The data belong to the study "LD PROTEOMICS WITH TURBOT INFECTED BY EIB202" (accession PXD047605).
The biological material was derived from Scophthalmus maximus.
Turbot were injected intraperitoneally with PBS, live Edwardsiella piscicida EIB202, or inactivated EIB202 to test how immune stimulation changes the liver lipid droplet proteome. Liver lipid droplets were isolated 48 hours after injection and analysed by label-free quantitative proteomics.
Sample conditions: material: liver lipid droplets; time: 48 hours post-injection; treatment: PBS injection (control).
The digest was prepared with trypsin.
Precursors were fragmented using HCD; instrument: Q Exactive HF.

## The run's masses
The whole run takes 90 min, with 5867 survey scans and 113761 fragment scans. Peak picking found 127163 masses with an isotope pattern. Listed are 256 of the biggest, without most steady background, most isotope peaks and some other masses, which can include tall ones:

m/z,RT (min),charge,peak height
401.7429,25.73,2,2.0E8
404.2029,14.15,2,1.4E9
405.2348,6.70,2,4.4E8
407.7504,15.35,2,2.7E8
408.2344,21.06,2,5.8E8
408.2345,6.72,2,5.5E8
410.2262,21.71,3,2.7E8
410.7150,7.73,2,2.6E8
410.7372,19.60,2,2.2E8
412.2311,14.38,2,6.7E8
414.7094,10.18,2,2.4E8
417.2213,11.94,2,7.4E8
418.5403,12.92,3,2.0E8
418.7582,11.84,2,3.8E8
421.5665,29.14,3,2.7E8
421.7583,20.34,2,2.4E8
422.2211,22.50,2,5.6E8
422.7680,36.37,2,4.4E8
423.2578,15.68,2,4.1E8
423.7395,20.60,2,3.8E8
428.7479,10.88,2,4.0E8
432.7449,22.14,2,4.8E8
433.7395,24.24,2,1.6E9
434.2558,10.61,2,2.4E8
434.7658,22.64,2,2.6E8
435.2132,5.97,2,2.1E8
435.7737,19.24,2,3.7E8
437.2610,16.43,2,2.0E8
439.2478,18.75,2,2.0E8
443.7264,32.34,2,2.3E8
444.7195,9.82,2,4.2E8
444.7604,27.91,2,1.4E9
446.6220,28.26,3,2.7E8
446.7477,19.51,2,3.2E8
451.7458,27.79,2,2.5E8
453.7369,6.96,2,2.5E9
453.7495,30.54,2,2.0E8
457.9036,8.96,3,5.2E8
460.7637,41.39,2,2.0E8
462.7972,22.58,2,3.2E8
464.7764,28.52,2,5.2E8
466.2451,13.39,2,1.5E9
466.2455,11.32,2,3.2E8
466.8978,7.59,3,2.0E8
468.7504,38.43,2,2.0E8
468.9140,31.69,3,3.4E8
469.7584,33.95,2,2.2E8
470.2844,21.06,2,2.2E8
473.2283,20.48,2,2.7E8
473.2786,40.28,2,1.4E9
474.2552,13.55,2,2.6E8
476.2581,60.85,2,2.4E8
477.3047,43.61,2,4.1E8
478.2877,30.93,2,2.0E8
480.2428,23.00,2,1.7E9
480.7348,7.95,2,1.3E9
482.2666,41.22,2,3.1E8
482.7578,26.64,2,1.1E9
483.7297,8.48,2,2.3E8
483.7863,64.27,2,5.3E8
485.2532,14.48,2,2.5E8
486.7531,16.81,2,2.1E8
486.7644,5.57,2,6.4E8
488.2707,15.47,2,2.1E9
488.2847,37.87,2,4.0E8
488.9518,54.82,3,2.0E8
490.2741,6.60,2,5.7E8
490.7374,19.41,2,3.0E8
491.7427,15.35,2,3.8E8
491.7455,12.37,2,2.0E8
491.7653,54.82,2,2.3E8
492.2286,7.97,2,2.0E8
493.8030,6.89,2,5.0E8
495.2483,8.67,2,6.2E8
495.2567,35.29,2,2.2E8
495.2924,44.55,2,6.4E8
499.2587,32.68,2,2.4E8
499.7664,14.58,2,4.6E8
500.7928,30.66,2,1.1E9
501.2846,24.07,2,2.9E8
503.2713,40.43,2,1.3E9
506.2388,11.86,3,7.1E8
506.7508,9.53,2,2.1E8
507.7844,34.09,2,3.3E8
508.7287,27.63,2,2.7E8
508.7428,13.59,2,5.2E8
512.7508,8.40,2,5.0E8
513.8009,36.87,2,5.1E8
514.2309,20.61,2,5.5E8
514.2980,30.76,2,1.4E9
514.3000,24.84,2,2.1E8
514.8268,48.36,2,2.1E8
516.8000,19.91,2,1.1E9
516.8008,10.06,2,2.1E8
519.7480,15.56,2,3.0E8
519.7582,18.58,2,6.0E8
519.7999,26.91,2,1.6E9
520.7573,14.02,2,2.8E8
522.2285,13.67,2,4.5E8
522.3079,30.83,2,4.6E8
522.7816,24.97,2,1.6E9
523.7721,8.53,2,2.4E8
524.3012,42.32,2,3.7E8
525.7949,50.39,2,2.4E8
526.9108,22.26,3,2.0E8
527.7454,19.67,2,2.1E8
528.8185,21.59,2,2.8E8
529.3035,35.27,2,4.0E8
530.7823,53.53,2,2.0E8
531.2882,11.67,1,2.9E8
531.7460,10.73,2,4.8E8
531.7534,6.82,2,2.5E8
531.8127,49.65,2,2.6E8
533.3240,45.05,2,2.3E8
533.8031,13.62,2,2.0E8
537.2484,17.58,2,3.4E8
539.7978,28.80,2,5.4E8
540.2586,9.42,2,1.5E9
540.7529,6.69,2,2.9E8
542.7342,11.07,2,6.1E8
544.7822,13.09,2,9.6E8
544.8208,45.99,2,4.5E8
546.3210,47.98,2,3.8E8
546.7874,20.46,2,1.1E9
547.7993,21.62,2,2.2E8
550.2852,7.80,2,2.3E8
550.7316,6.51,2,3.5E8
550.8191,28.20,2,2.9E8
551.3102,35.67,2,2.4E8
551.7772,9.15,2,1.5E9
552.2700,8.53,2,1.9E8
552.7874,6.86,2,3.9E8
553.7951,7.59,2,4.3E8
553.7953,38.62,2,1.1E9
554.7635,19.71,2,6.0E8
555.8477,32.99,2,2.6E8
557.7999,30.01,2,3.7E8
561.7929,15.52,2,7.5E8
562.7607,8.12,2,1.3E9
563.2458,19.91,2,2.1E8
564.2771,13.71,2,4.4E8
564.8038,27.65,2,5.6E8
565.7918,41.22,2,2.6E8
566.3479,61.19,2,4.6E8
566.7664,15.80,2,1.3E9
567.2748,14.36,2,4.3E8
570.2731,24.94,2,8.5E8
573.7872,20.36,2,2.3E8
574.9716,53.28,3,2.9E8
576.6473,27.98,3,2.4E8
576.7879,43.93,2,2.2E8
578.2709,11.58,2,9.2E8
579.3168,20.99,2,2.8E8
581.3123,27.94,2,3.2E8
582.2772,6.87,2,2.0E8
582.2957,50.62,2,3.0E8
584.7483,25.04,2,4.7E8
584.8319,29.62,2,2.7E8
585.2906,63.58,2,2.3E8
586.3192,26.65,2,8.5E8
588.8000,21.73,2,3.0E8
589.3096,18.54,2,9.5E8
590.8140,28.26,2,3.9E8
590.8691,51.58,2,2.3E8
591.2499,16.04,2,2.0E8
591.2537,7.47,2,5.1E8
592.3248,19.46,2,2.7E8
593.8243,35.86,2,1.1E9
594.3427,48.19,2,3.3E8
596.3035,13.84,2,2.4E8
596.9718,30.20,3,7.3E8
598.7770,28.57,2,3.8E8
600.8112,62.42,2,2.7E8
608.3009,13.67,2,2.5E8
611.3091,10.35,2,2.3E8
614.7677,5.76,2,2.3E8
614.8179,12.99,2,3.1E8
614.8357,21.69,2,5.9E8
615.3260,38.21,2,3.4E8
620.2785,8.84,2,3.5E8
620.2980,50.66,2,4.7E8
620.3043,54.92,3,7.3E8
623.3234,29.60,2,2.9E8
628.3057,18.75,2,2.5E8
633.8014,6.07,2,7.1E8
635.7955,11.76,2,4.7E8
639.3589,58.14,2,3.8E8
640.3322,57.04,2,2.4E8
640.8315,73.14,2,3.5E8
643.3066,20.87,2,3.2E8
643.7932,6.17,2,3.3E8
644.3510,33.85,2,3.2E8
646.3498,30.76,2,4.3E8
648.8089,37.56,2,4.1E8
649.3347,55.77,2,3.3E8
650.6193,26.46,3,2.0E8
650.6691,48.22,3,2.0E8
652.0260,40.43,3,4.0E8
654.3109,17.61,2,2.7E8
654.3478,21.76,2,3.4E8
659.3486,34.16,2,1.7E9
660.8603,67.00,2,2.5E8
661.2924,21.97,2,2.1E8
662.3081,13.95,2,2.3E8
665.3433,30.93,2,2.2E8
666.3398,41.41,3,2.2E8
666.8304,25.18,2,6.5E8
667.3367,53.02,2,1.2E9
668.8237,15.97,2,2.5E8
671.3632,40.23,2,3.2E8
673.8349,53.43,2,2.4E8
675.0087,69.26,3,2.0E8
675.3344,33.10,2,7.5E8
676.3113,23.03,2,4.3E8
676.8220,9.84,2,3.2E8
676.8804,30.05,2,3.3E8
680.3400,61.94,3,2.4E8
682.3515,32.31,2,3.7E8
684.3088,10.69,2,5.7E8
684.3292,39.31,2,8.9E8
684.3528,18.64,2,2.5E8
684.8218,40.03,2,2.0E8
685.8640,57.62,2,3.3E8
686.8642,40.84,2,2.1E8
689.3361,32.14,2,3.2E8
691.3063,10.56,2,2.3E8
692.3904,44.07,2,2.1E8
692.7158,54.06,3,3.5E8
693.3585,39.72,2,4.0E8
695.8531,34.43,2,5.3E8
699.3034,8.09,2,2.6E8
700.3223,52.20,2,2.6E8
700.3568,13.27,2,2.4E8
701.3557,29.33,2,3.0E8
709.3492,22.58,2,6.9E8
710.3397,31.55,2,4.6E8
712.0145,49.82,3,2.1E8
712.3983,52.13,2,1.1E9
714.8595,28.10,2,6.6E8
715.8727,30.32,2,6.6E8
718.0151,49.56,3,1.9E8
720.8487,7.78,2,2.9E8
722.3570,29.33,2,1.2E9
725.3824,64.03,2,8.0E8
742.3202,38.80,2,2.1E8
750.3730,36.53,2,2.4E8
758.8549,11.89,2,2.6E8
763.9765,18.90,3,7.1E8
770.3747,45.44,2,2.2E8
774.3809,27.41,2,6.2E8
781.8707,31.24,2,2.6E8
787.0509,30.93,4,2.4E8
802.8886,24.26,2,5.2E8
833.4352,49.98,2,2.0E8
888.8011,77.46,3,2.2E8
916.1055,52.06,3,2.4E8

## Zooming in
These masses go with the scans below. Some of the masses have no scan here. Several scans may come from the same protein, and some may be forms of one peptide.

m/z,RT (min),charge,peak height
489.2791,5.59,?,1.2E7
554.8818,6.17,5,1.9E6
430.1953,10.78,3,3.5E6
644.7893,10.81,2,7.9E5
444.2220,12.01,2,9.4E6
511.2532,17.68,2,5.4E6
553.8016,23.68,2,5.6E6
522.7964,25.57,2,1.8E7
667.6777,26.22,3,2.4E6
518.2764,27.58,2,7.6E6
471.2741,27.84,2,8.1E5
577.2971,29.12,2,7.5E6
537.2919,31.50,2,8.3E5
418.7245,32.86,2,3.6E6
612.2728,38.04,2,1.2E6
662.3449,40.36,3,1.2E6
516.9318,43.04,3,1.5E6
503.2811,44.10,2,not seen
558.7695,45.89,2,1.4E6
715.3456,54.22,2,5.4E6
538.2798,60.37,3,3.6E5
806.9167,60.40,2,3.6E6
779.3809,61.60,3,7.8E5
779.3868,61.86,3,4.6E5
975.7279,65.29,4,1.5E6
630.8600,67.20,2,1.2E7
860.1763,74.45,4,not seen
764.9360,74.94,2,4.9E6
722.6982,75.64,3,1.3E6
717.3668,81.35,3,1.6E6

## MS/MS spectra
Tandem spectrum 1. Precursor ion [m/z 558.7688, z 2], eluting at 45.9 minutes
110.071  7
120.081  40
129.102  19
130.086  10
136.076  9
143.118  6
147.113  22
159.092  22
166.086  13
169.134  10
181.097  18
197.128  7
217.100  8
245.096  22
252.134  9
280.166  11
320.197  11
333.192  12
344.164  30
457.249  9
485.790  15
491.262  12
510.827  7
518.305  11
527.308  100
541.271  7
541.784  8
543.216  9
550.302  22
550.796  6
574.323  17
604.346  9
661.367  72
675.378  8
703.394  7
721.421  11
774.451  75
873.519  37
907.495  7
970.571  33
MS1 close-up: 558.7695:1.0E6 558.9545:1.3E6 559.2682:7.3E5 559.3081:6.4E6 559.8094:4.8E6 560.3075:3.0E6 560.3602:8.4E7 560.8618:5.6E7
Candidate: NENANPPTLF - 50%
What each peak is: 120.08: imm F, 166.09: y1, 543.22: b5, 574.32: y5

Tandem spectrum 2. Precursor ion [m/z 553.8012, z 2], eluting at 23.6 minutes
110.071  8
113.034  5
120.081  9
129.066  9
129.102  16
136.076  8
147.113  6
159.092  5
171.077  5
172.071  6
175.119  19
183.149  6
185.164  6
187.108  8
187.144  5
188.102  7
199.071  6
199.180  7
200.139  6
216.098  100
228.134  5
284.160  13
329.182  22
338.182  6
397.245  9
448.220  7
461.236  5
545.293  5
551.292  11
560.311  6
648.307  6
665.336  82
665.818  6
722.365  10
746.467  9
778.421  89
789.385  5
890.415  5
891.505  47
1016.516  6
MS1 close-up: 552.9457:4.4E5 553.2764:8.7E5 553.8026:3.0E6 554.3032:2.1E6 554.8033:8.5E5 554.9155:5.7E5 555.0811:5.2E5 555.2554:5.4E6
Candidate: TNIINNVYR - 99%
What each peak is: 136.08: imm Y, 175.12: y1, 188.10: a2, 199.07: b2-NH3, 200.14: int NI-CO, 216.10: b2, 228.13: int NI, 329.18: b3, 338.18: y2, 545.29: precursor-NH3++, 551.29: y4, 648.31: y5-NH3, 665.34: y5, 778.42: y6, 891.51: y7

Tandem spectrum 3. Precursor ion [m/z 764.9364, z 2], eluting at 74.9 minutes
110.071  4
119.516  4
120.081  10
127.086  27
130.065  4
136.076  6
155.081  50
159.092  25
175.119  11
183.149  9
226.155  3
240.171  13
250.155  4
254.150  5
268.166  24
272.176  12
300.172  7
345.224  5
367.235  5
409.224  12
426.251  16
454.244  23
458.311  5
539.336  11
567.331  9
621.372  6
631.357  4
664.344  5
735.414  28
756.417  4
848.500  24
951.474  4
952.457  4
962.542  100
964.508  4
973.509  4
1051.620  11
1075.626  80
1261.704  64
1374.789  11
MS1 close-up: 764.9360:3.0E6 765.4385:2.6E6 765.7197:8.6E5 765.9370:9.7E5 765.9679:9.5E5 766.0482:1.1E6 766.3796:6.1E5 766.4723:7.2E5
Candidate: GPIWININYLAVR - 99%
What each peak is: 127.09: a2, 136.08: imm Y, 155.08: b2, 159.09: imm W, 175.12: y1, 240.17: a3, 250.16: b3-H2O, 268.17: b3, 272.18: int IW-CO, 300.17: int IW, 345.22: y3, 426.25: a4, 454.24: b4, 458.31: y4, 539.34: a5, 567.33: b5, 621.37: y5, 631.36: y10++, 664.34: b6-NH3, 735.41: y6, 756.42: precursor-NH3++, 848.50: y7, 962.54: y8, 1075.63: y9, 1261.70: y10, 1374.79: y11

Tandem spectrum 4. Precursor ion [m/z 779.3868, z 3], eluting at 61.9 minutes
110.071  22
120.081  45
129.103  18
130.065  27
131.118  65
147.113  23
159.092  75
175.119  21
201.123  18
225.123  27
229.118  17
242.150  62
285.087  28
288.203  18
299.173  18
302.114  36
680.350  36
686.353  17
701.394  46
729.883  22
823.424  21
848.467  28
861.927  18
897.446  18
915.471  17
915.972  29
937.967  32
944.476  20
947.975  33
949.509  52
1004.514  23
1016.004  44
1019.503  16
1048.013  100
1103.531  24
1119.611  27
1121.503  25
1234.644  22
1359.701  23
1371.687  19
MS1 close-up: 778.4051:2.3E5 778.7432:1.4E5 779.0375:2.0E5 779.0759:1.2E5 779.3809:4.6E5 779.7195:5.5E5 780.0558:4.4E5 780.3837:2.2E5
Candidate: LQGYGWLM[Oxidation]HDGITFGVQEIR - 99%
What each peak is: 110.07: imm H, 120.08: imm F, 159.09: imm W, 175.12: y1, 225.12: b2-NH3, 242.15: b2, 288.20: y2, 299.17: b3, 686.35: y12++, 701.39: y6, 848.47: y7, 937.97: y16++, 949.51: y8, 1016.00: y18-CH4SO++, 1019.50: y17++, 1048.01: y18++, 1103.53: y19-NH3++, 1119.61: y10, 1234.64: y11, 1371.69: y12

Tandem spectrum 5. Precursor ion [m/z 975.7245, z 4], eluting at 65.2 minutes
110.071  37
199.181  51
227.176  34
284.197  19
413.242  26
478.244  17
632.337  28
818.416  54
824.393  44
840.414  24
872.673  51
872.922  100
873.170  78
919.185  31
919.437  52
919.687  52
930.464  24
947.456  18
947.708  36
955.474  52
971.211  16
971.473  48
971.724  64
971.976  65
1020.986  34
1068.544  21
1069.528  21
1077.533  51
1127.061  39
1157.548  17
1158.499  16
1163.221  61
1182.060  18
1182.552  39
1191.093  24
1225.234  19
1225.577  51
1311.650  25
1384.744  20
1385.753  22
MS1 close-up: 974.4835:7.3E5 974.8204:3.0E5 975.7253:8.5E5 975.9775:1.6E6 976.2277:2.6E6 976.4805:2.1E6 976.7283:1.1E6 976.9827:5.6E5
Candidate: LLGEPHQDYELSHQVLC[Carbamidomethyl]DNNLLNELHWSEQLR - 90%
What each peak is: 110.07: imm H, 199.18: a2, 227.18: b2, 284.20: b3, 413.24: b4, 478.24: y7++, 632.34: y5, 818.42: y6, 824.39: b14++, 919.19: y30++++, 919.44: y30++++ M+1, 919.69: y30++++ M+2, 930.46: b16++, 947.46: y31++++, 947.71: y31++++ M+1, 955.47: y7, 971.21: precursor-H2O++++, 971.47: precursor-NH3++++, 971.72: precursor-NH3++++ M+1, 971.98: precursor-NH3++++ M+2, 1020.99: y16++, 1068.54: y8, 1077.53: y17++, 1127.06: y18++, 1163.22: y28+++, 1182.06: b20++, 1182.55: b10, 1191.09: y19++, 1225.23: y30+++, 1225.58: y30+++ M+1, 1311.65: y10

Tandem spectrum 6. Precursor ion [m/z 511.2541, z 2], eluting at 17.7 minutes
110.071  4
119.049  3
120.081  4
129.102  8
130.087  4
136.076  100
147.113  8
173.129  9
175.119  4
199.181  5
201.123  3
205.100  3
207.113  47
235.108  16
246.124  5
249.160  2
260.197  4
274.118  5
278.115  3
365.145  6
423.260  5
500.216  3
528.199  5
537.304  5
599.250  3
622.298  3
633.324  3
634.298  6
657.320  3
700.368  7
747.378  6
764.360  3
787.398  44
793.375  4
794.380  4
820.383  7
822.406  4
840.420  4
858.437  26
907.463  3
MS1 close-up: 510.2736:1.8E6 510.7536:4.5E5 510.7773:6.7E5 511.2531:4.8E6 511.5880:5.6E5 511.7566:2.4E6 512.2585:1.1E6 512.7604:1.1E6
Candidate: YASYNYLK - 99%
What each peak is: 129.10: y1-H2O, 130.09: y1-NH3, 136.08: imm Y, 147.11: y1, 207.11: a2, 235.11: b2, 260.20: y2, 278.12: int YN, 365.15: int SYN, 423.26: y3, 537.30: y4, 599.25: b5, 700.37: y5, 787.40: y6, 840.42: y7-H2O, 858.44: y7

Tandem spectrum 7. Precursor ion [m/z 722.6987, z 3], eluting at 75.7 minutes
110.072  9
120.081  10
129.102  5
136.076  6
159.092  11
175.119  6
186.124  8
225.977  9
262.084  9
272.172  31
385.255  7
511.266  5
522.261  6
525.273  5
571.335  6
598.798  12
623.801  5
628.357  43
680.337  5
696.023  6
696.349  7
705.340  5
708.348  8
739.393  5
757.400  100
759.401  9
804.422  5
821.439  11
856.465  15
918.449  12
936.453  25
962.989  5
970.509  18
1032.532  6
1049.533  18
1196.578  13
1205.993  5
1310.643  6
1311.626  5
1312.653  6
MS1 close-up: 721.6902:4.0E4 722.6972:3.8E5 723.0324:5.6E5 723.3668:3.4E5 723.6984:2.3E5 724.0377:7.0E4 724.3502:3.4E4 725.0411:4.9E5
Candidate: EAIAHWIDLM[Oxidation]NVEGWIPR - 99%
What each peak is: 110.07: imm H, 159.09: imm W, 175.12: y1, 262.08: int M[Oxidation]N, 272.17: y2, 385.26: y3, 522.26: b5, 525.27: b9++, 571.34: y4, 598.80: b10++, 628.36: y5, 696.35: b12-H2O++, 705.34: b12++, 708.35: b6, 739.39: y6-H2O, 757.40: y6, 821.44: b7, 856.47: y7, 918.45: b8-H2O, 936.45: b8, 970.51: y8, 1049.53: b9, 1196.58: b10

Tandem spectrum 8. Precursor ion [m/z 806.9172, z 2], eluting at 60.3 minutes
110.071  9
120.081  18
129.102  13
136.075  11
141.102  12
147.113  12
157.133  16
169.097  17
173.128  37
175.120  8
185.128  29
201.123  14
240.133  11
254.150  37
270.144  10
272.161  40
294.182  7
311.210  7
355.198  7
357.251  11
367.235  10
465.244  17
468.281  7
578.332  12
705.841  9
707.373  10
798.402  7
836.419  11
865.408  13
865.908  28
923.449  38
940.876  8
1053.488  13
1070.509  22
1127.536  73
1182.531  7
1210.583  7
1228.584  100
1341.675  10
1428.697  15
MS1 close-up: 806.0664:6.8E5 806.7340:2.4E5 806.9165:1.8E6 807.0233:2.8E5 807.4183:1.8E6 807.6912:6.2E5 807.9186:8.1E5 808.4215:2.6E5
Candidate: LASITGFSEELGNFK - 99%
What each peak is: 120.08: imm F, 129.10: y1-H2O, 147.11: y1, 157.13: a2, 173.13: int SI-CO, 185.13: b2, 201.12: int SI, 254.15: b3-H2O, 272.16: b3, 294.18: y2, 367.24: b4-H2O, 465.24: y4, 468.28: b5-H2O, 578.33: y5, 707.37: y6, 798.40: precursor-NH3++, 836.42: y7, 923.45: y8, 1053.49: y9-NH3, 1070.51: y9, 1127.54: y10, 1210.58: y11-H2O, 1228.58: y11, 1341.68: y12, 1428.70: y13

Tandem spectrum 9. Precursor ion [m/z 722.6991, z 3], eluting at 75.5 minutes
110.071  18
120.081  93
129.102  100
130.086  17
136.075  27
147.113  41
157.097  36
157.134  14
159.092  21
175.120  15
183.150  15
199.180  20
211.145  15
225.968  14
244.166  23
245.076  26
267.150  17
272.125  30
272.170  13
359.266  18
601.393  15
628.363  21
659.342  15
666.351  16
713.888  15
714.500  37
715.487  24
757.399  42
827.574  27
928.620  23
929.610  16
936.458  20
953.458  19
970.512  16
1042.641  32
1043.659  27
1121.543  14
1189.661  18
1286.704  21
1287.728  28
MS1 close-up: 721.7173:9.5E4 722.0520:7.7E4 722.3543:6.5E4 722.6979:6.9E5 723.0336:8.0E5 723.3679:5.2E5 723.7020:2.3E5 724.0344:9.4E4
The same precursor as scan 7 and at about the same time. The peaks in common include that scan's b8, y1, y2, y5, y6 and y8.
Candidate: EAIAHWIDLM[Oxidation]NVEGWIPR - 90%
What each peak is: 110.07: imm H, 159.09: imm W, 175.12: y1, 272.17: y2, 628.36: y5, 757.40: y6, 936.46: b8, 970.51: y8

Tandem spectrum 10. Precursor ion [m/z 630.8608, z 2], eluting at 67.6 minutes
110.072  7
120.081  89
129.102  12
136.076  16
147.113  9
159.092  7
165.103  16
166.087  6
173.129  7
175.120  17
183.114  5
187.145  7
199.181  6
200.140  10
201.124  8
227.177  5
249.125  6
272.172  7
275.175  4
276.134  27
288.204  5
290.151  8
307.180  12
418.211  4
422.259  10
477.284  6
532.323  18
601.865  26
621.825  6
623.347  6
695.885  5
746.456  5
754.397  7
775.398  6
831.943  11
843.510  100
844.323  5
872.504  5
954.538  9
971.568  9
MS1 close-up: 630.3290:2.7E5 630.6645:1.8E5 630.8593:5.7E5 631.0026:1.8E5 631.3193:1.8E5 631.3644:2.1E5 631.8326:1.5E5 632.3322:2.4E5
Candidate: AAFQPTLPFLR - 99%
What each peak is: 120.08: imm F, 175.12: y1, 276.13: int FQ, 288.20: y2, 290.15: b3, 418.21: b4, 422.26: y7++, 477.28: y8-H2O++, 532.32: y4, 746.46: y6, 843.51: y7, 954.54: y8-NH3, 971.57: y8

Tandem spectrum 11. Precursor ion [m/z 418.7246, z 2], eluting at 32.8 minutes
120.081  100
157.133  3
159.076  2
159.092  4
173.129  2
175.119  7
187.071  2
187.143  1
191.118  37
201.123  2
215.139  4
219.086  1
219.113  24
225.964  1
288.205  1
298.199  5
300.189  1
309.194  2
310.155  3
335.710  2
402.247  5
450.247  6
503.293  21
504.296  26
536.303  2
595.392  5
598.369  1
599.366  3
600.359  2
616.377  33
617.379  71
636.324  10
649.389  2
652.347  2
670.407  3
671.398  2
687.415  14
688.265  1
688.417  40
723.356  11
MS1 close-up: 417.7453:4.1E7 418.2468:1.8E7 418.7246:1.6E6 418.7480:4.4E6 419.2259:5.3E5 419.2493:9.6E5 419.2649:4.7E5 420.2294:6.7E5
Candidate: no confident match

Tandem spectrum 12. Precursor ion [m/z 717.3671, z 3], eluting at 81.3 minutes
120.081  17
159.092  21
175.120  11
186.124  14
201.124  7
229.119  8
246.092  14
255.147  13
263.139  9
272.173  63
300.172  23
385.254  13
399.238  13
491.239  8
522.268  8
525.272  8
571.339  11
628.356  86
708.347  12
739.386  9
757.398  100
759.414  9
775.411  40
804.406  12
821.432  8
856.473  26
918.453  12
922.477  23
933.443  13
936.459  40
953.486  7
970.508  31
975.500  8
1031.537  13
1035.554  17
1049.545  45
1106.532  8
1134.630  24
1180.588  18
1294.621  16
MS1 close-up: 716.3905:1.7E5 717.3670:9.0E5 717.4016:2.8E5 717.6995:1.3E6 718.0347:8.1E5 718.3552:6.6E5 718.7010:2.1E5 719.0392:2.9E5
Compared with scan 7, this peptide measures about 15.99 Da lighter. Shared peaks include that scan's y1, y2, y3, y4, y5, y6, y7 and y8. Moved by the same mass: that scan's b10 to 1180.59.
Candidate: EAIAHWIDLMNVEGWIPR - 99%
What each peak is: 159.09: imm W, 175.12: y1, 201.12: int ID-CO, 229.12: int ID, 246.09: int MN, 255.15: y2-NH3, 272.17: y2, 385.25: y3, 522.27: b5, 525.27: b9++, 571.34: y4, 628.36: y5, 708.35: b6, 739.39: y6-H2O, 757.40: y6, 821.43: b7, 856.47: y7, 918.45: b8-H2O, 936.46: b8, 953.49: y8-NH3, 970.51: y8, 975.50: y16++, 1031.54: b9-H2O, 1049.55: b9, 1180.59: b10, 1294.62: b11
Likely co-fragmented peptide: WIVLFPEGGFLR [z=2] - 300.17: b2, 399.24: b3, 775.41: y7, 922.48: y8, 1134.63: y10

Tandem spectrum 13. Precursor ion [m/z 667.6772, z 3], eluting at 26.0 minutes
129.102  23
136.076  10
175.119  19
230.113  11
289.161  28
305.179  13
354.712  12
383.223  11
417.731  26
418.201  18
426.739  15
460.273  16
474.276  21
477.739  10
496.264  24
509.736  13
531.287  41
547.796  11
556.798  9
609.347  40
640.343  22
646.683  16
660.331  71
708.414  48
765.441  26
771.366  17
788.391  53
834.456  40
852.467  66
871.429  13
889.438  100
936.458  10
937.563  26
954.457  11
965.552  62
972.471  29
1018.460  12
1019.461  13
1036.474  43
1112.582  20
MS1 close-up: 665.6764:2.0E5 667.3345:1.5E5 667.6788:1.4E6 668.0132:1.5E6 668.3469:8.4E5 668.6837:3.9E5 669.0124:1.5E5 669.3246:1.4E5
Candidate: RPNQLVGSIM[Oxidation]TQELENR - 99%
What each peak is: 175.12: y1, 230.11: int TQ, 289.16: y2, 305.18: b5++, 354.71: b6++, 383.22: b7++, 417.73: b8-H2O++, 418.20: y3, 426.74: b8++, 474.28: b9-H2O++, 496.26: b4, 509.74: y8-H2O++, 531.29: y4, 547.80: b10-H2O++, 556.80: b10++, 609.35: b5, 660.33: y5, 708.41: b6, 765.44: b7, 771.37: y6-NH3, 788.39: y6, 834.46: b8-H2O, 852.47: b8, 871.43: y7-H2O, 889.44: y7, 937.56: a9, 965.55: b9, 972.47: y8-CH4SO, 1018.46: y8-H2O, 1019.46: y8-H2O M+1, 1036.47: y8, 1112.58: b10

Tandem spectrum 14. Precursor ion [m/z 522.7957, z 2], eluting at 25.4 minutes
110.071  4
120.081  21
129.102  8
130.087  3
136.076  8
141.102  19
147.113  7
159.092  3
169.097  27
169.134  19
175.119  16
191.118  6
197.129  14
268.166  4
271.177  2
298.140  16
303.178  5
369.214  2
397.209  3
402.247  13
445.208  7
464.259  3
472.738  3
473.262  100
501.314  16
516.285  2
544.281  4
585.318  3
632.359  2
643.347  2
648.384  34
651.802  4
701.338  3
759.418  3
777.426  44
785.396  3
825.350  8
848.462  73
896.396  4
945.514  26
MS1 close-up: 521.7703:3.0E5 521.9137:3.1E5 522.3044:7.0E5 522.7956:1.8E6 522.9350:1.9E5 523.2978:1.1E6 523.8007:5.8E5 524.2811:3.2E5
Candidate: VPAEFVVQR - 99%
What each peak is: 120.08: imm F, 141.10: int PA-CO, 169.10: int PA, 169.13: a2, 175.12: y1, 197.13: b2, 268.17: b3, 298.14: int PAE, 303.18: y2, 369.21: a4, 397.21: b4, 402.25: y3, 445.21: int PAEF, 464.26: y8-H2O++, 473.26: y8++, 501.31: y4, 516.29: a5, 544.28: b5, 643.35: b6, 648.38: y5, 759.42: y6-H2O, 777.43: y6, 848.46: y7, 945.51: y8

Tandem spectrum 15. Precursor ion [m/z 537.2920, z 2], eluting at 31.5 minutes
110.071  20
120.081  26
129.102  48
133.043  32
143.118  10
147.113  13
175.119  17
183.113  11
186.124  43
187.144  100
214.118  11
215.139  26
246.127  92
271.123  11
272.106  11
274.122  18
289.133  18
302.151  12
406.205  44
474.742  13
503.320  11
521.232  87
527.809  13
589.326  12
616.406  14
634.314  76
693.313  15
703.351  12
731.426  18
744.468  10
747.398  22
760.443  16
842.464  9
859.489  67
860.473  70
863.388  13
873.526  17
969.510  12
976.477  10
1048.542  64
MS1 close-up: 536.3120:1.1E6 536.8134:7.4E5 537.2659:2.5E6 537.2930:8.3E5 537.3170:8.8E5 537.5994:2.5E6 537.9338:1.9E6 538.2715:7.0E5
Candidate: NVEC[Carbamidomethyl]VLLAR - 90%
What each peak is: 133.04: imm C(cam), 175.12: y1, 186.12: a2, 214.12: b2, 731.43: y6, 842.46: y7-H2O, 860.47: y7
Likely co-fragmented peptide: C[Carbamidomethyl]IC[Carbamidomethyl]KPGFLLDSSGR [z=3] - 274.12: b2, 406.21: y4, 521.23: y5, 634.31: y6, 747.40: y7, 863.39: b7, 976.48: b8, 1048.54: y10

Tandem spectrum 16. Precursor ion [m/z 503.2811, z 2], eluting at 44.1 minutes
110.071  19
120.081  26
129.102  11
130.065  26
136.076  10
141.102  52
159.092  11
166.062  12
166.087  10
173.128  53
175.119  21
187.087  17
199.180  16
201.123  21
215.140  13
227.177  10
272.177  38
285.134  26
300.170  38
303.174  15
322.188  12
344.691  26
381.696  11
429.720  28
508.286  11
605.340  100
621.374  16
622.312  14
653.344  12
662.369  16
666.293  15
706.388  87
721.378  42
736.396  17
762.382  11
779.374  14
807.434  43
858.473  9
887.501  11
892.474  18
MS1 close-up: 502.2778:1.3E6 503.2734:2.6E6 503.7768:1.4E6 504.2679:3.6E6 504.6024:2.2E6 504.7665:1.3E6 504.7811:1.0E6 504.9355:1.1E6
Candidate: LWTPYGLR - 99%
What each peak is: 136.08: imm Y, 159.09: imm W, 175.12: y1, 272.18: a2, 300.17: b2, 303.17: y5++, 344.69: y6-H2O++, 508.29: y4, 605.34: y5, 706.39: y6, 892.47: y7

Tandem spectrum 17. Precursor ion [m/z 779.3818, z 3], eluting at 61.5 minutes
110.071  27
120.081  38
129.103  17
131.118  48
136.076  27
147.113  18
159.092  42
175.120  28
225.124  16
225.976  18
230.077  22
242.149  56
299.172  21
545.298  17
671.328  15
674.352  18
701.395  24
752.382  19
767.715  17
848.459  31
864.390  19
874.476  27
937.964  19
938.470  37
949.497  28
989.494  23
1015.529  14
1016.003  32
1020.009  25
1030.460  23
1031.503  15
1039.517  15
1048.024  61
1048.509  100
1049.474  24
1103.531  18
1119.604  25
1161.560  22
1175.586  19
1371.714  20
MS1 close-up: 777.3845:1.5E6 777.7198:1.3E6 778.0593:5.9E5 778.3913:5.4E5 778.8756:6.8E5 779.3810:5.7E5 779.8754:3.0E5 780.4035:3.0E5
Same precursor as scan 4 and at about the same time. The peaks in common include that scan's y1, y6, y7, y8, y10, y12, y16++ and y18++.
Candidate: LQGYGWLM[Oxidation]HDGITFGVQEIR - 90%
What each peak is: 110.07: imm H, 120.08: imm F, 136.08: imm Y, 159.09: imm W, 175.12: y1, 225.12: b2-NH3, 242.15: b2, 299.17: b3, 545.30: y4, 701.40: y6, 848.46: y7, 937.96: y16++, 938.47: y16++ M+1, 949.50: y8, 1016.00: y18-CH4SO++, 1048.02: y18++, 1103.53: y19-NH3++, 1119.60: y10, 1371.71: y12

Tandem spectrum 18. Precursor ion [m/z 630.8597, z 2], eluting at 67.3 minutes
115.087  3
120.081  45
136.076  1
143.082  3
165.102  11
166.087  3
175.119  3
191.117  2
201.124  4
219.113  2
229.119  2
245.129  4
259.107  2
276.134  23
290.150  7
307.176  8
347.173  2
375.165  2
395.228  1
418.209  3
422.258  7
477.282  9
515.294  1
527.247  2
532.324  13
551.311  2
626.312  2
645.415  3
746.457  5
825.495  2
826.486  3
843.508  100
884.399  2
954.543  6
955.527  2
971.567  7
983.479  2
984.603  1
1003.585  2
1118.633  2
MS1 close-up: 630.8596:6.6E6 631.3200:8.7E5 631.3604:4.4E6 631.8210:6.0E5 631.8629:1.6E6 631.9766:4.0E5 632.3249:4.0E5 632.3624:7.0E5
The same precursor as scan 10 and at about the same time. The peaks in common include scan 10's b3, b4, y1, y4, y6, y7, y7++ and y8.
Candidate: AAFQPTLPFLR - 99%
What each peak is: 115.09: a2, 120.08: imm F, 143.08: b2, 175.12: y1, 191.12: int AF-CO, 219.11: int AF, 245.13: int PF, 276.13: int FQ, 290.15: b3, 347.17: int AFQ, 418.21: b4, 422.26: y7++, 477.28: y8-H2O++, 515.29: y4-NH3, 532.32: y4, 551.31: y9-NH3++, 746.46: y6, 825.50: y7-H2O, 826.49: y7-NH3, 843.51: y7, 954.54: y8-NH3, 971.57: y8, 1118.63: y9

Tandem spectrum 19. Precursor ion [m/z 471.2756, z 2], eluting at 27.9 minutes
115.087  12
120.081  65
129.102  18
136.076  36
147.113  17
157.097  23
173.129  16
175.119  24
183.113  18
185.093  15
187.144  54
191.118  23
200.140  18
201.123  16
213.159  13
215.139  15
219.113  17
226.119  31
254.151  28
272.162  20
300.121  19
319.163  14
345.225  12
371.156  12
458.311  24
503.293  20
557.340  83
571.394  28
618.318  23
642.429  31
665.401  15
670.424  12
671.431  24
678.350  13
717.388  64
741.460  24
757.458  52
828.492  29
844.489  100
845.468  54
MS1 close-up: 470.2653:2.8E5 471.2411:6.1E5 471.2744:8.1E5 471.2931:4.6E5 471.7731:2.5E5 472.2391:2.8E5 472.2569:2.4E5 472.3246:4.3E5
Candidate: PSDALILGR - 99%
What each peak is: 157.10: a2, 175.12: y1, 185.09: b2, 300.12: b3, 345.23: y3, 371.16: b4, 458.31: y4, 571.39: y5, 642.43: y6, 757.46: y7, 844.49: y8

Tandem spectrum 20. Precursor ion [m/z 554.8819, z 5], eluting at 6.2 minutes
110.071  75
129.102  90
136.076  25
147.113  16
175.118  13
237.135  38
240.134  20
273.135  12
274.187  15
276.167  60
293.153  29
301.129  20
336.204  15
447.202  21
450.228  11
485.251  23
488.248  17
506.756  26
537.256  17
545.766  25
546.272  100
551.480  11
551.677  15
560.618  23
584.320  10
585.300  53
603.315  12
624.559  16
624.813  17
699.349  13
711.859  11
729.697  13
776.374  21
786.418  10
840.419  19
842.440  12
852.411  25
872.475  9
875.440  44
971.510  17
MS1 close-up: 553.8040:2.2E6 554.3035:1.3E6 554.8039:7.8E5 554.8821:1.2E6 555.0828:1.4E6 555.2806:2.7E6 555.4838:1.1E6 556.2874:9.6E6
Candidate: HYIAVDTYKPPHHQNQQKPPDTR - 99%
What each peak is: 110.07: imm H, 136.08: imm Y, 175.12: y1, 273.14: a2, 276.17: y2, 293.15: y5++, 301.13: b2, 450.23: y11+++, 485.25: b4, 488.25: y4, 546.27: b9++, 551.48: precursor-NH3^5, 551.68: precursor-NH3^5 M+1, 560.62: y14+++, 584.32: b5, 585.30: y5, 603.32: y15+++, 699.35: b6, 711.86: b12++, 729.70: y18+++, 840.42: y14++

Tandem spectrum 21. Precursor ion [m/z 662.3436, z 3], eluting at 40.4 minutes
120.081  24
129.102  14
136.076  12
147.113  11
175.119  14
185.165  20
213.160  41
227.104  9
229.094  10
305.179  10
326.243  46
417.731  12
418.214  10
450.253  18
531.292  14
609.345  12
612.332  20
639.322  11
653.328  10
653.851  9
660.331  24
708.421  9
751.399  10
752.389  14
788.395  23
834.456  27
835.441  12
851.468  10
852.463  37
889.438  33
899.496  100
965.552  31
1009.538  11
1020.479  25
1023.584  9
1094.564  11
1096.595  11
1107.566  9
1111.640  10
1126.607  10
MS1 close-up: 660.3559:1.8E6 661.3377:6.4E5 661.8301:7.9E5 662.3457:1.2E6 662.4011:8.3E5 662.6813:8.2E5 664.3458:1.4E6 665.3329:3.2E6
Against scan 13, this peptide measures about 16.00 Da lighter. Recurring here: that scan's b6, b8, b9, y1, y4, y5, y6 and y7. Shifted by that mass: scan 13's b10 to 1096.60, y8 to 1020.48.
Candidate: RPNQLVGSIMTQELENR - 99%
What each peak is: 175.12: y1, 185.17: int LV-CO, 213.16: int LV, 305.18: b5++, 417.73: b8-H2O++, 531.29: y4, 609.35: b5, 639.32: y11++, 660.33: y5, 708.42: b6, 788.40: y6, 834.46: b8-H2O, 835.44: b8-NH3, 852.46: b8, 889.44: y7, 965.55: b9, 1020.48: y8, 1096.60: b10

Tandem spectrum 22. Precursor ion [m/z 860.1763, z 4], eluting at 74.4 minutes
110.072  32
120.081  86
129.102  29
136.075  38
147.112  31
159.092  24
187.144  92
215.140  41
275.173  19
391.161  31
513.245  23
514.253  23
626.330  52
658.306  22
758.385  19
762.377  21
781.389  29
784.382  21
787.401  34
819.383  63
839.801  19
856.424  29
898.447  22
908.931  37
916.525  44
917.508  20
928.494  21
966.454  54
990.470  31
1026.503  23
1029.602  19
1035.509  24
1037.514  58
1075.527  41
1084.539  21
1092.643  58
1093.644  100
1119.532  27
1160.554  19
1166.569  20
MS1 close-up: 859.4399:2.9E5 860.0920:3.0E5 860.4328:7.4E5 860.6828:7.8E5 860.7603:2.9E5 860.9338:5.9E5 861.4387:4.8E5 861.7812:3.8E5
Candidate: KESDFVVHQVTVQ[Deamidated]M[Oxidation]PFQIEVLFESGSFHR - 20%; KESDFVVHQVTVQM[Oxidation]PFQ[Deamidated]IEVLFESGSFHR - 15%; KESDFVVHQ[Deamidated]VTVQM[Oxidation]PFQIEVLFESGSFHR - 5%
What each peak is (best match): 110.07: imm H, 120.08: imm F, 787.40: b7-H2O, 819.38: y7, 966.45: y8, 1075.53: y18-H2O++, 1084.54: y18++

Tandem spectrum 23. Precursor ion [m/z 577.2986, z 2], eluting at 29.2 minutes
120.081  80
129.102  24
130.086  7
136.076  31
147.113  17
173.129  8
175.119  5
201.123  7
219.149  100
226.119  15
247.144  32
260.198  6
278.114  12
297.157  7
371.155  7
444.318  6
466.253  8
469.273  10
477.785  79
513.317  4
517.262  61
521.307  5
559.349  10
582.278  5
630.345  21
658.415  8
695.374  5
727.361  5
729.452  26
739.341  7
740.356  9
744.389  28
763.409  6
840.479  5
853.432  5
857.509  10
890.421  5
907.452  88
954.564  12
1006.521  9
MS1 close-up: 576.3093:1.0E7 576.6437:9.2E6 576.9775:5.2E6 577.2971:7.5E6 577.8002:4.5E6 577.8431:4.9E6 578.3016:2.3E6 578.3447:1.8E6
Candidate: FVYNLPSGEK - 99%
What each peak is: 120.08: imm F, 129.10: y1-H2O, 130.09: y1-NH3, 136.08: imm Y, 147.11: y1, 219.15: a2, 247.14: b2, 278.11: int YN, 371.16: int PSGE, 517.26: y5, 630.35: y6, 727.36: y7-NH3, 744.39: y7, 890.42: y8-NH3, 907.45: y8, 1006.52: y9

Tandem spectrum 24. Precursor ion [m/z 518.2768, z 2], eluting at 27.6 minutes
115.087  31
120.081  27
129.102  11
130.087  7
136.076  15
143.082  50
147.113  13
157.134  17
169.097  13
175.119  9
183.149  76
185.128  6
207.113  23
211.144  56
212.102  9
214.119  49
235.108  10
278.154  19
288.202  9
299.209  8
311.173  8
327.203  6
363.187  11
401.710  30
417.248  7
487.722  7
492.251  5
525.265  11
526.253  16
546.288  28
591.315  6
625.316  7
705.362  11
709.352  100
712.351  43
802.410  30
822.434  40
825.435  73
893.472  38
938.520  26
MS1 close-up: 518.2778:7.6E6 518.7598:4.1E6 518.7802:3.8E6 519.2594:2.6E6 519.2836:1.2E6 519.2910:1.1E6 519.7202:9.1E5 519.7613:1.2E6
Candidate: AAALYEELR - 99%
What each peak is: 115.09: a2, 136.08: imm Y, 143.08: b2, 175.12: y1, 214.12: b3, 288.20: y2, 299.21: a4, 327.20: b4, 417.25: y3, 546.29: y4, 709.35: y5, 822.43: y6, 893.47: y7

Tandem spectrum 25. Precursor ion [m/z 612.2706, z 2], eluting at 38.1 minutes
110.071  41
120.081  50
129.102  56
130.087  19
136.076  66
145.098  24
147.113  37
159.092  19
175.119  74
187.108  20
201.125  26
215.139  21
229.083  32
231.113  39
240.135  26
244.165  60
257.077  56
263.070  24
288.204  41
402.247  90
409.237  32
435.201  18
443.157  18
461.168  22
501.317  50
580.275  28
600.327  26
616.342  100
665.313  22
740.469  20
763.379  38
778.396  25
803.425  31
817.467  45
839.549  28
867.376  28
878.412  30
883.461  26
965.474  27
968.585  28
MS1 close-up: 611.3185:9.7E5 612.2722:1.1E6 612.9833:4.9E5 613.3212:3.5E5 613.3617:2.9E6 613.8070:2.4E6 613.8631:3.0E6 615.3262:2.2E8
Candidate: [Gln->pyro-Glu]-QFSDM[Oxidation]DVNLR - 99%
What each peak is: 120.08: imm F, 175.12: y1, 231.11: a2, 288.20: y2, 402.25: y3, 443.16: b4-H2O, 461.17: b4, 501.32: y4, 580.28: precursor-CH4SO++, 616.34: y5, 763.38: y6, 878.41: y7

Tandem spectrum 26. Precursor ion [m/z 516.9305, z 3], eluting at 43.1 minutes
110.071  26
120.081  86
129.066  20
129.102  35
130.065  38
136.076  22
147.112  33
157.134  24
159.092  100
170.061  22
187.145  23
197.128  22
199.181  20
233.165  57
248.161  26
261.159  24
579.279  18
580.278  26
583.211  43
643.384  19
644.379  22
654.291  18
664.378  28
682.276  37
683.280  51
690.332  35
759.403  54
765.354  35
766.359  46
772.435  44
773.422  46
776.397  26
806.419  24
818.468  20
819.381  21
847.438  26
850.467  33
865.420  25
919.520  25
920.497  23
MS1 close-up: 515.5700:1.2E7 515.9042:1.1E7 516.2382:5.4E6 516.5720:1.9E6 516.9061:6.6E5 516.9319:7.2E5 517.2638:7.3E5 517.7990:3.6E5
Candidate: QIEVLFESGSFHR - 50%
What each peak is: 110.07: imm H, 120.08: imm F, 690.33: y6, 819.38: y7

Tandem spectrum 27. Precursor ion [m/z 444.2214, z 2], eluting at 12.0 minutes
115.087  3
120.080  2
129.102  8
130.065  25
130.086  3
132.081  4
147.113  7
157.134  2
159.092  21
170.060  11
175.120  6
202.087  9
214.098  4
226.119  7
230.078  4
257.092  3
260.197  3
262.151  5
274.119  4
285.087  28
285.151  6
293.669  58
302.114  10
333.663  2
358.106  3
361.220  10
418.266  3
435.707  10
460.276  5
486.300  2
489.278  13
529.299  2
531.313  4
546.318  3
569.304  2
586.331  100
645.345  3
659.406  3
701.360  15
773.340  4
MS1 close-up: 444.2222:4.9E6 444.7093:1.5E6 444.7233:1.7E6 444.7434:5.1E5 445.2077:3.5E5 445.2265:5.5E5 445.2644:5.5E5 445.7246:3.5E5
Candidate: WDPQVSR - 99%
What each peak is: 159.09: imm W, 175.12: y1, 226.12: int PQ, 262.15: y2, 274.12: a2, 293.67: y5++, 302.11: b2, 361.22: y3, 435.71: precursor-NH3++, 489.28: y4, 569.30: y5-NH3, 586.33: y5, 701.36: y6

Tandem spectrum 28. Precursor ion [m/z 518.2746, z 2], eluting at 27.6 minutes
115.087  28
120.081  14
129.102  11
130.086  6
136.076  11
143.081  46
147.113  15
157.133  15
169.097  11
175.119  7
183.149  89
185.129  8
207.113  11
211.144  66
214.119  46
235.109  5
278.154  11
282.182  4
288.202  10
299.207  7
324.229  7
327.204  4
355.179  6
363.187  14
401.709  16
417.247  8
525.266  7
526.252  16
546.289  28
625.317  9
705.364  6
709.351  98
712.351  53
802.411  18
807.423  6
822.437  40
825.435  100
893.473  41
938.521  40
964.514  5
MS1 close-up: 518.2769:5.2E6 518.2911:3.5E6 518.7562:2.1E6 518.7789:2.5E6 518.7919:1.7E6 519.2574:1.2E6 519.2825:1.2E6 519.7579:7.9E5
Same precursor as scan 24 and at about the same time. Shared peaks include scan 24's b4, y1, y2, y3, y4, y5, y6 and y7.
Candidate: AAALYEELR - 90%
What each peak is: 115.09: a2, 136.08: imm Y, 143.08: b2, 157.13: int AL-CO, 175.12: y1, 185.13: int AL, 214.12: b3, 288.20: y2, 299.21: a4, 327.20: b4, 355.18: y5++, 417.25: y3, 546.29: y4, 709.35: y5, 822.44: y6, 893.47: y7, 964.51: y8

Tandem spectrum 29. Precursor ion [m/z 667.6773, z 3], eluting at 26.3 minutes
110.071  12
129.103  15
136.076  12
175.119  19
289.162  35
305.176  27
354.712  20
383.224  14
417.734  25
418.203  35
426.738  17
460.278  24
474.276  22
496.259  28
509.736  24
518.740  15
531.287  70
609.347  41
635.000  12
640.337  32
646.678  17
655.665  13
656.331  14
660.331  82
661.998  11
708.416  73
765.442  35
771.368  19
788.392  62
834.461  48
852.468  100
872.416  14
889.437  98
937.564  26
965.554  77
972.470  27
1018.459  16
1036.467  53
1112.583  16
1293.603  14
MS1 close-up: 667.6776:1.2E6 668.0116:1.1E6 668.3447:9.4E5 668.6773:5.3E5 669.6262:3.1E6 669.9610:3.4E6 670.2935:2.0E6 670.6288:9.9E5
The same precursor as scan 13 and at about the same time. The peaks in common include that scan's y1, y2, y3, y4, y5, y6, y7 and y8.
Candidate: RPNQLVGSIM[Oxidation]TQELENR - 99%
What each peak is: 175.12: y1, 289.16: y2, 305.18: b5++, 354.71: b6++, 383.22: b7++, 417.73: b8-H2O++, 418.20: y3, 426.74: b8++, 474.28: b9-H2O++, 496.26: b4, 509.74: y8-H2O++, 518.74: y8++, 531.29: y4, 609.35: b5, 660.33: y5, 662.00: precursor-NH3+++, 708.42: b6, 765.44: b7, 771.37: y6-NH3, 788.39: y6, 834.46: b8-H2O, 852.47: b8, 872.42: y7-NH3, 889.44: y7, 937.56: a9, 965.55: b9, 972.47: y8-CH4SO, 1018.46: y8-H2O, 1036.47: y8, 1112.58: b10, 1293.60: y11

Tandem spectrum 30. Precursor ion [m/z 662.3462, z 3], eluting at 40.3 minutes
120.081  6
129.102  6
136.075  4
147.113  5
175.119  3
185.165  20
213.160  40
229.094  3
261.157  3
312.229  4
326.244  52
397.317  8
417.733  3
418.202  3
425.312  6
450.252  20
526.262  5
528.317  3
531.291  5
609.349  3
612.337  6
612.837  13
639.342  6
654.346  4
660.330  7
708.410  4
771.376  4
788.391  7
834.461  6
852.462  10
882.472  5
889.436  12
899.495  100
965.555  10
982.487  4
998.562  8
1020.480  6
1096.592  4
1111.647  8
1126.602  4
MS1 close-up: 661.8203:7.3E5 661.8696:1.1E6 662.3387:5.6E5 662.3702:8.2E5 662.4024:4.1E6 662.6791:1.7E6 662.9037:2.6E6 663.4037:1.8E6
The same precursor as scan 21 and at about the same time. Shared peaks include that scan's b9, b10, y1, y4, y5, y6, y7 and y8.
Candidate: RPNQLVGSIMTQELENR - 99%
What each peak is: 175.12: y1, 417.73: b8-H2O++, 418.20: y3, 531.29: y4, 609.35: b5, 654.35: b12-H2O++, 660.33: y5, 708.41: b6, 771.38: y6-NH3, 788.39: y6, 834.46: b8-H2O, 852.46: b8, 889.44: y7, 965.56: b9, 1020.48: y8, 1096.59: b10
Likely co-fragmented peptide: LVLVPGSGQVINK [z=2] - 147.11: y1, 213.16: b2, 261.16: y2, 326.24: b3, 425.31: b4, 899.50: y9, 998.56: y10, 1111.65: y11

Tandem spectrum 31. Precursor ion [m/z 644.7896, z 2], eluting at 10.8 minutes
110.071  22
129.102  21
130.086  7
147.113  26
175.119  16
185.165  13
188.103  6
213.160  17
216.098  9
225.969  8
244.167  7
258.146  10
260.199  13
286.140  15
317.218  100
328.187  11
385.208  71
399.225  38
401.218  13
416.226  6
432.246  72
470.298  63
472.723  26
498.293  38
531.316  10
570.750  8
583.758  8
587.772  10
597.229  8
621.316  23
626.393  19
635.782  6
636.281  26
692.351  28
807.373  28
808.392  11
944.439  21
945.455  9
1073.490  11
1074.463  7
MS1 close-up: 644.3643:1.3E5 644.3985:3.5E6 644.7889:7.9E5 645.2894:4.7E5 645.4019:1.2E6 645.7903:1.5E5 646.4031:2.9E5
Candidate: NTEHDAPYWR - 99%
What each peak is: 110.07: imm H, 175.12: y1, 188.10: a2, 216.10: b2, 472.72: y7++, 587.77: y9++, 597.23: b5, 621.32: y4, 635.78: precursor-H2O++, 636.28: precursor-NH3++, 692.35: y5, 807.37: y6, 944.44: y7, 1073.49: y8

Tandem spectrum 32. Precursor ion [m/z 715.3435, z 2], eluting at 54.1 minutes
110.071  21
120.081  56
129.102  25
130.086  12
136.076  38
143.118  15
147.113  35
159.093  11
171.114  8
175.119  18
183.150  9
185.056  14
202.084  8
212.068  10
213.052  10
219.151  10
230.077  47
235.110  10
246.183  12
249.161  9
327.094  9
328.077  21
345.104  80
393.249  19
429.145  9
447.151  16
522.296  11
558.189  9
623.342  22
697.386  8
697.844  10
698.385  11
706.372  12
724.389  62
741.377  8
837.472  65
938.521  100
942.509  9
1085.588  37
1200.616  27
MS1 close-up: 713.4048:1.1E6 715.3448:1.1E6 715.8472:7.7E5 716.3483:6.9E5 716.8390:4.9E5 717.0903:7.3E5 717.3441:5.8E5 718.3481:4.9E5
Candidate: DNDFTLTTEFVK - 99%
What each peak is: 120.08: imm F, 129.10: y1-H2O, 130.09: y1-NH3, 147.11: y1, 202.08: a2, 212.07: b2-H2O, 213.05: b2-NH3, 230.08: b2, 246.18: y2, 327.09: b3-H2O, 328.08: b3-NH3, 345.10: b3, 393.25: y3, 522.30: y4, 623.34: y5, 706.37: y6-H2O, 724.39: y6, 837.47: y7, 938.52: y8, 1085.59: y9, 1200.62: y10

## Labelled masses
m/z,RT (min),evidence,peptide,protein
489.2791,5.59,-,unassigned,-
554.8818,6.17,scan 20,HYIAVDTYKPPHHQNQQKPPDTR,Mannosyl-oligosaccharide glucosidase (A0A6A4SX78)
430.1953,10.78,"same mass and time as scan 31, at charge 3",NTEHDAPYWR,Mannosyl-oligosaccharide glucosidase (A0A6A4SX78)
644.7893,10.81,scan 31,NTEHDAPYWR,Mannosyl-oligosaccharide glucosidase (A0A6A4SX78)
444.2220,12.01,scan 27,WDPQVSR,Mannosyl-oligosaccharide glucosidase (A0A6A4SX78)
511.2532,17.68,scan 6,YASYNYLK,Mannosyl-oligosaccharide glucosidase (A0A6A4SX78)
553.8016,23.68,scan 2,TNIINNVYR,Mannosyl-oligosaccharide glucosidase (A0A6A4SX78)
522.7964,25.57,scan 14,VPAEFVVQR,Mannosyl-oligosaccharide glucosidase (A0A6A4SX78)
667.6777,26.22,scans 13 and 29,RPNQLVGSIM[Oxidation]TQELENR,Mannosyl-oligosaccharide glucosidase (A0A6A4SX78)
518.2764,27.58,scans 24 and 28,AAALYEELR,Mannosyl-oligosaccharide glucosidase (A0A6A4SX78)
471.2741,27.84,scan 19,PSDALILGR,mtap
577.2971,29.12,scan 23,FVYNLPSGEK,Mannosyl-oligosaccharide glucosidase (A0A6A4SX78)
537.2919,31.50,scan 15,NVEC[Carbamidomethyl]VLLAR,mtap
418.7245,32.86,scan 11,unassigned,-
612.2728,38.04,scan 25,[Gln->pyro-Glu]-QFSDM[Oxidation]DVNLR,Mannosyl-oligosaccharide glucosidase (A0A6A4SX78)
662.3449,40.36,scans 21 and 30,RPNQLVGSIMTQELENR,Mannosyl-oligosaccharide glucosidase (A0A6A4SX78)
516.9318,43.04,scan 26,QIEVLFESGSFHR (uncertain),"Mannosyl-oligosaccharide glucosidase (A0A6A4SX78), if the peptide is right"
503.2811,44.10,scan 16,LWTPYGLR,Mannosyl-oligosaccharide glucosidase (A0A6A4SX78)
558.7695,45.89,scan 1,NENANPPTLF (only a guess),"Mannosyl-oligosaccharide glucosidase (A0A6A4SX78), if the peptide is right"
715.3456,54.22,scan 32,DNDFTLTTEFVK,Mannosyl-oligosaccharide glucosidase (A0A6A4SX78)
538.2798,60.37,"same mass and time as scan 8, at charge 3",LASITGFSEELGNFK,Mannosyl-oligosaccharide glucosidase (A0A6A4SX78)
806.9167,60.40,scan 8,LASITGFSEELGNFK,Mannosyl-oligosaccharide glucosidase (A0A6A4SX78)
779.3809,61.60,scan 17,LQGYGWLM[Oxidation]HDGITFGVQEIR,Mannosyl-oligosaccharide glucosidase (A0A6A4SX78)
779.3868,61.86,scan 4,LQGYGWLM[Oxidation]HDGITFGVQEIR,Mannosyl-oligosaccharide glucosidase (A0A6A4SX78)
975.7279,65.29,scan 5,LLGEPHQDYELSHQVLC[Carbamidomethyl]DNNLLNELHWSEQLR,Mannosyl-oligosaccharide glucosidase (A0A6A4SX78)
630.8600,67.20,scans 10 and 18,AAFQPTLPFLR,Mannosyl-oligosaccharide glucosidase (A0A6A4SX78)
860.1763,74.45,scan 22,KESDFVVHQVTVQ[Deamidated]M[Oxidation]PFQIEVLFESGSFHR (only a guess),"Mannosyl-oligosaccharide glucosidase (A0A6A4SX78), if the peptide is right"
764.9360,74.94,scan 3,GPIWININYLAVR,Mannosyl-oligosaccharide glucosidase (A0A6A4SX78)
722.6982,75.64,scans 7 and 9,EAIAHWIDLM[Oxidation]NVEGWIPR,Mannosyl-oligosaccharide glucosidase (A0A6A4SX78)
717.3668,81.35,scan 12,EAIAHWIDLMNVEGWIPR,Mannosyl-oligosaccharide glucosidase (A0A6A4SX78)

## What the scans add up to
- Scans 2, 3, 4, 5, 6, 7, 8, 9, 10, 12, 13, 14, 16, 17, 18, 20, 21, 23, 24, 25, 27, 28, 29, 30, 31 and 32: 18 peptides of Mannosyl-oligosaccharide glucosidase (F2P81_010209, A0A6A4SX78). These scans cover residues 140-149, 158-189, 241-255, 271-278, 299-308, 310-332, 362-378, 469-493, 505-513, 540-550, 632-663, 747-754, 767-789 and 805-822 of its 862 residues. Scans 1, 22 and 26 may belong here too.
- Scans 15 and 19: 2 peptides of S-methyl-5'-thioadenosine phosphorylase (mtap, A0A8D3A3Z8). These scans cover residues 38-46 and 49-57 of its 379 residues.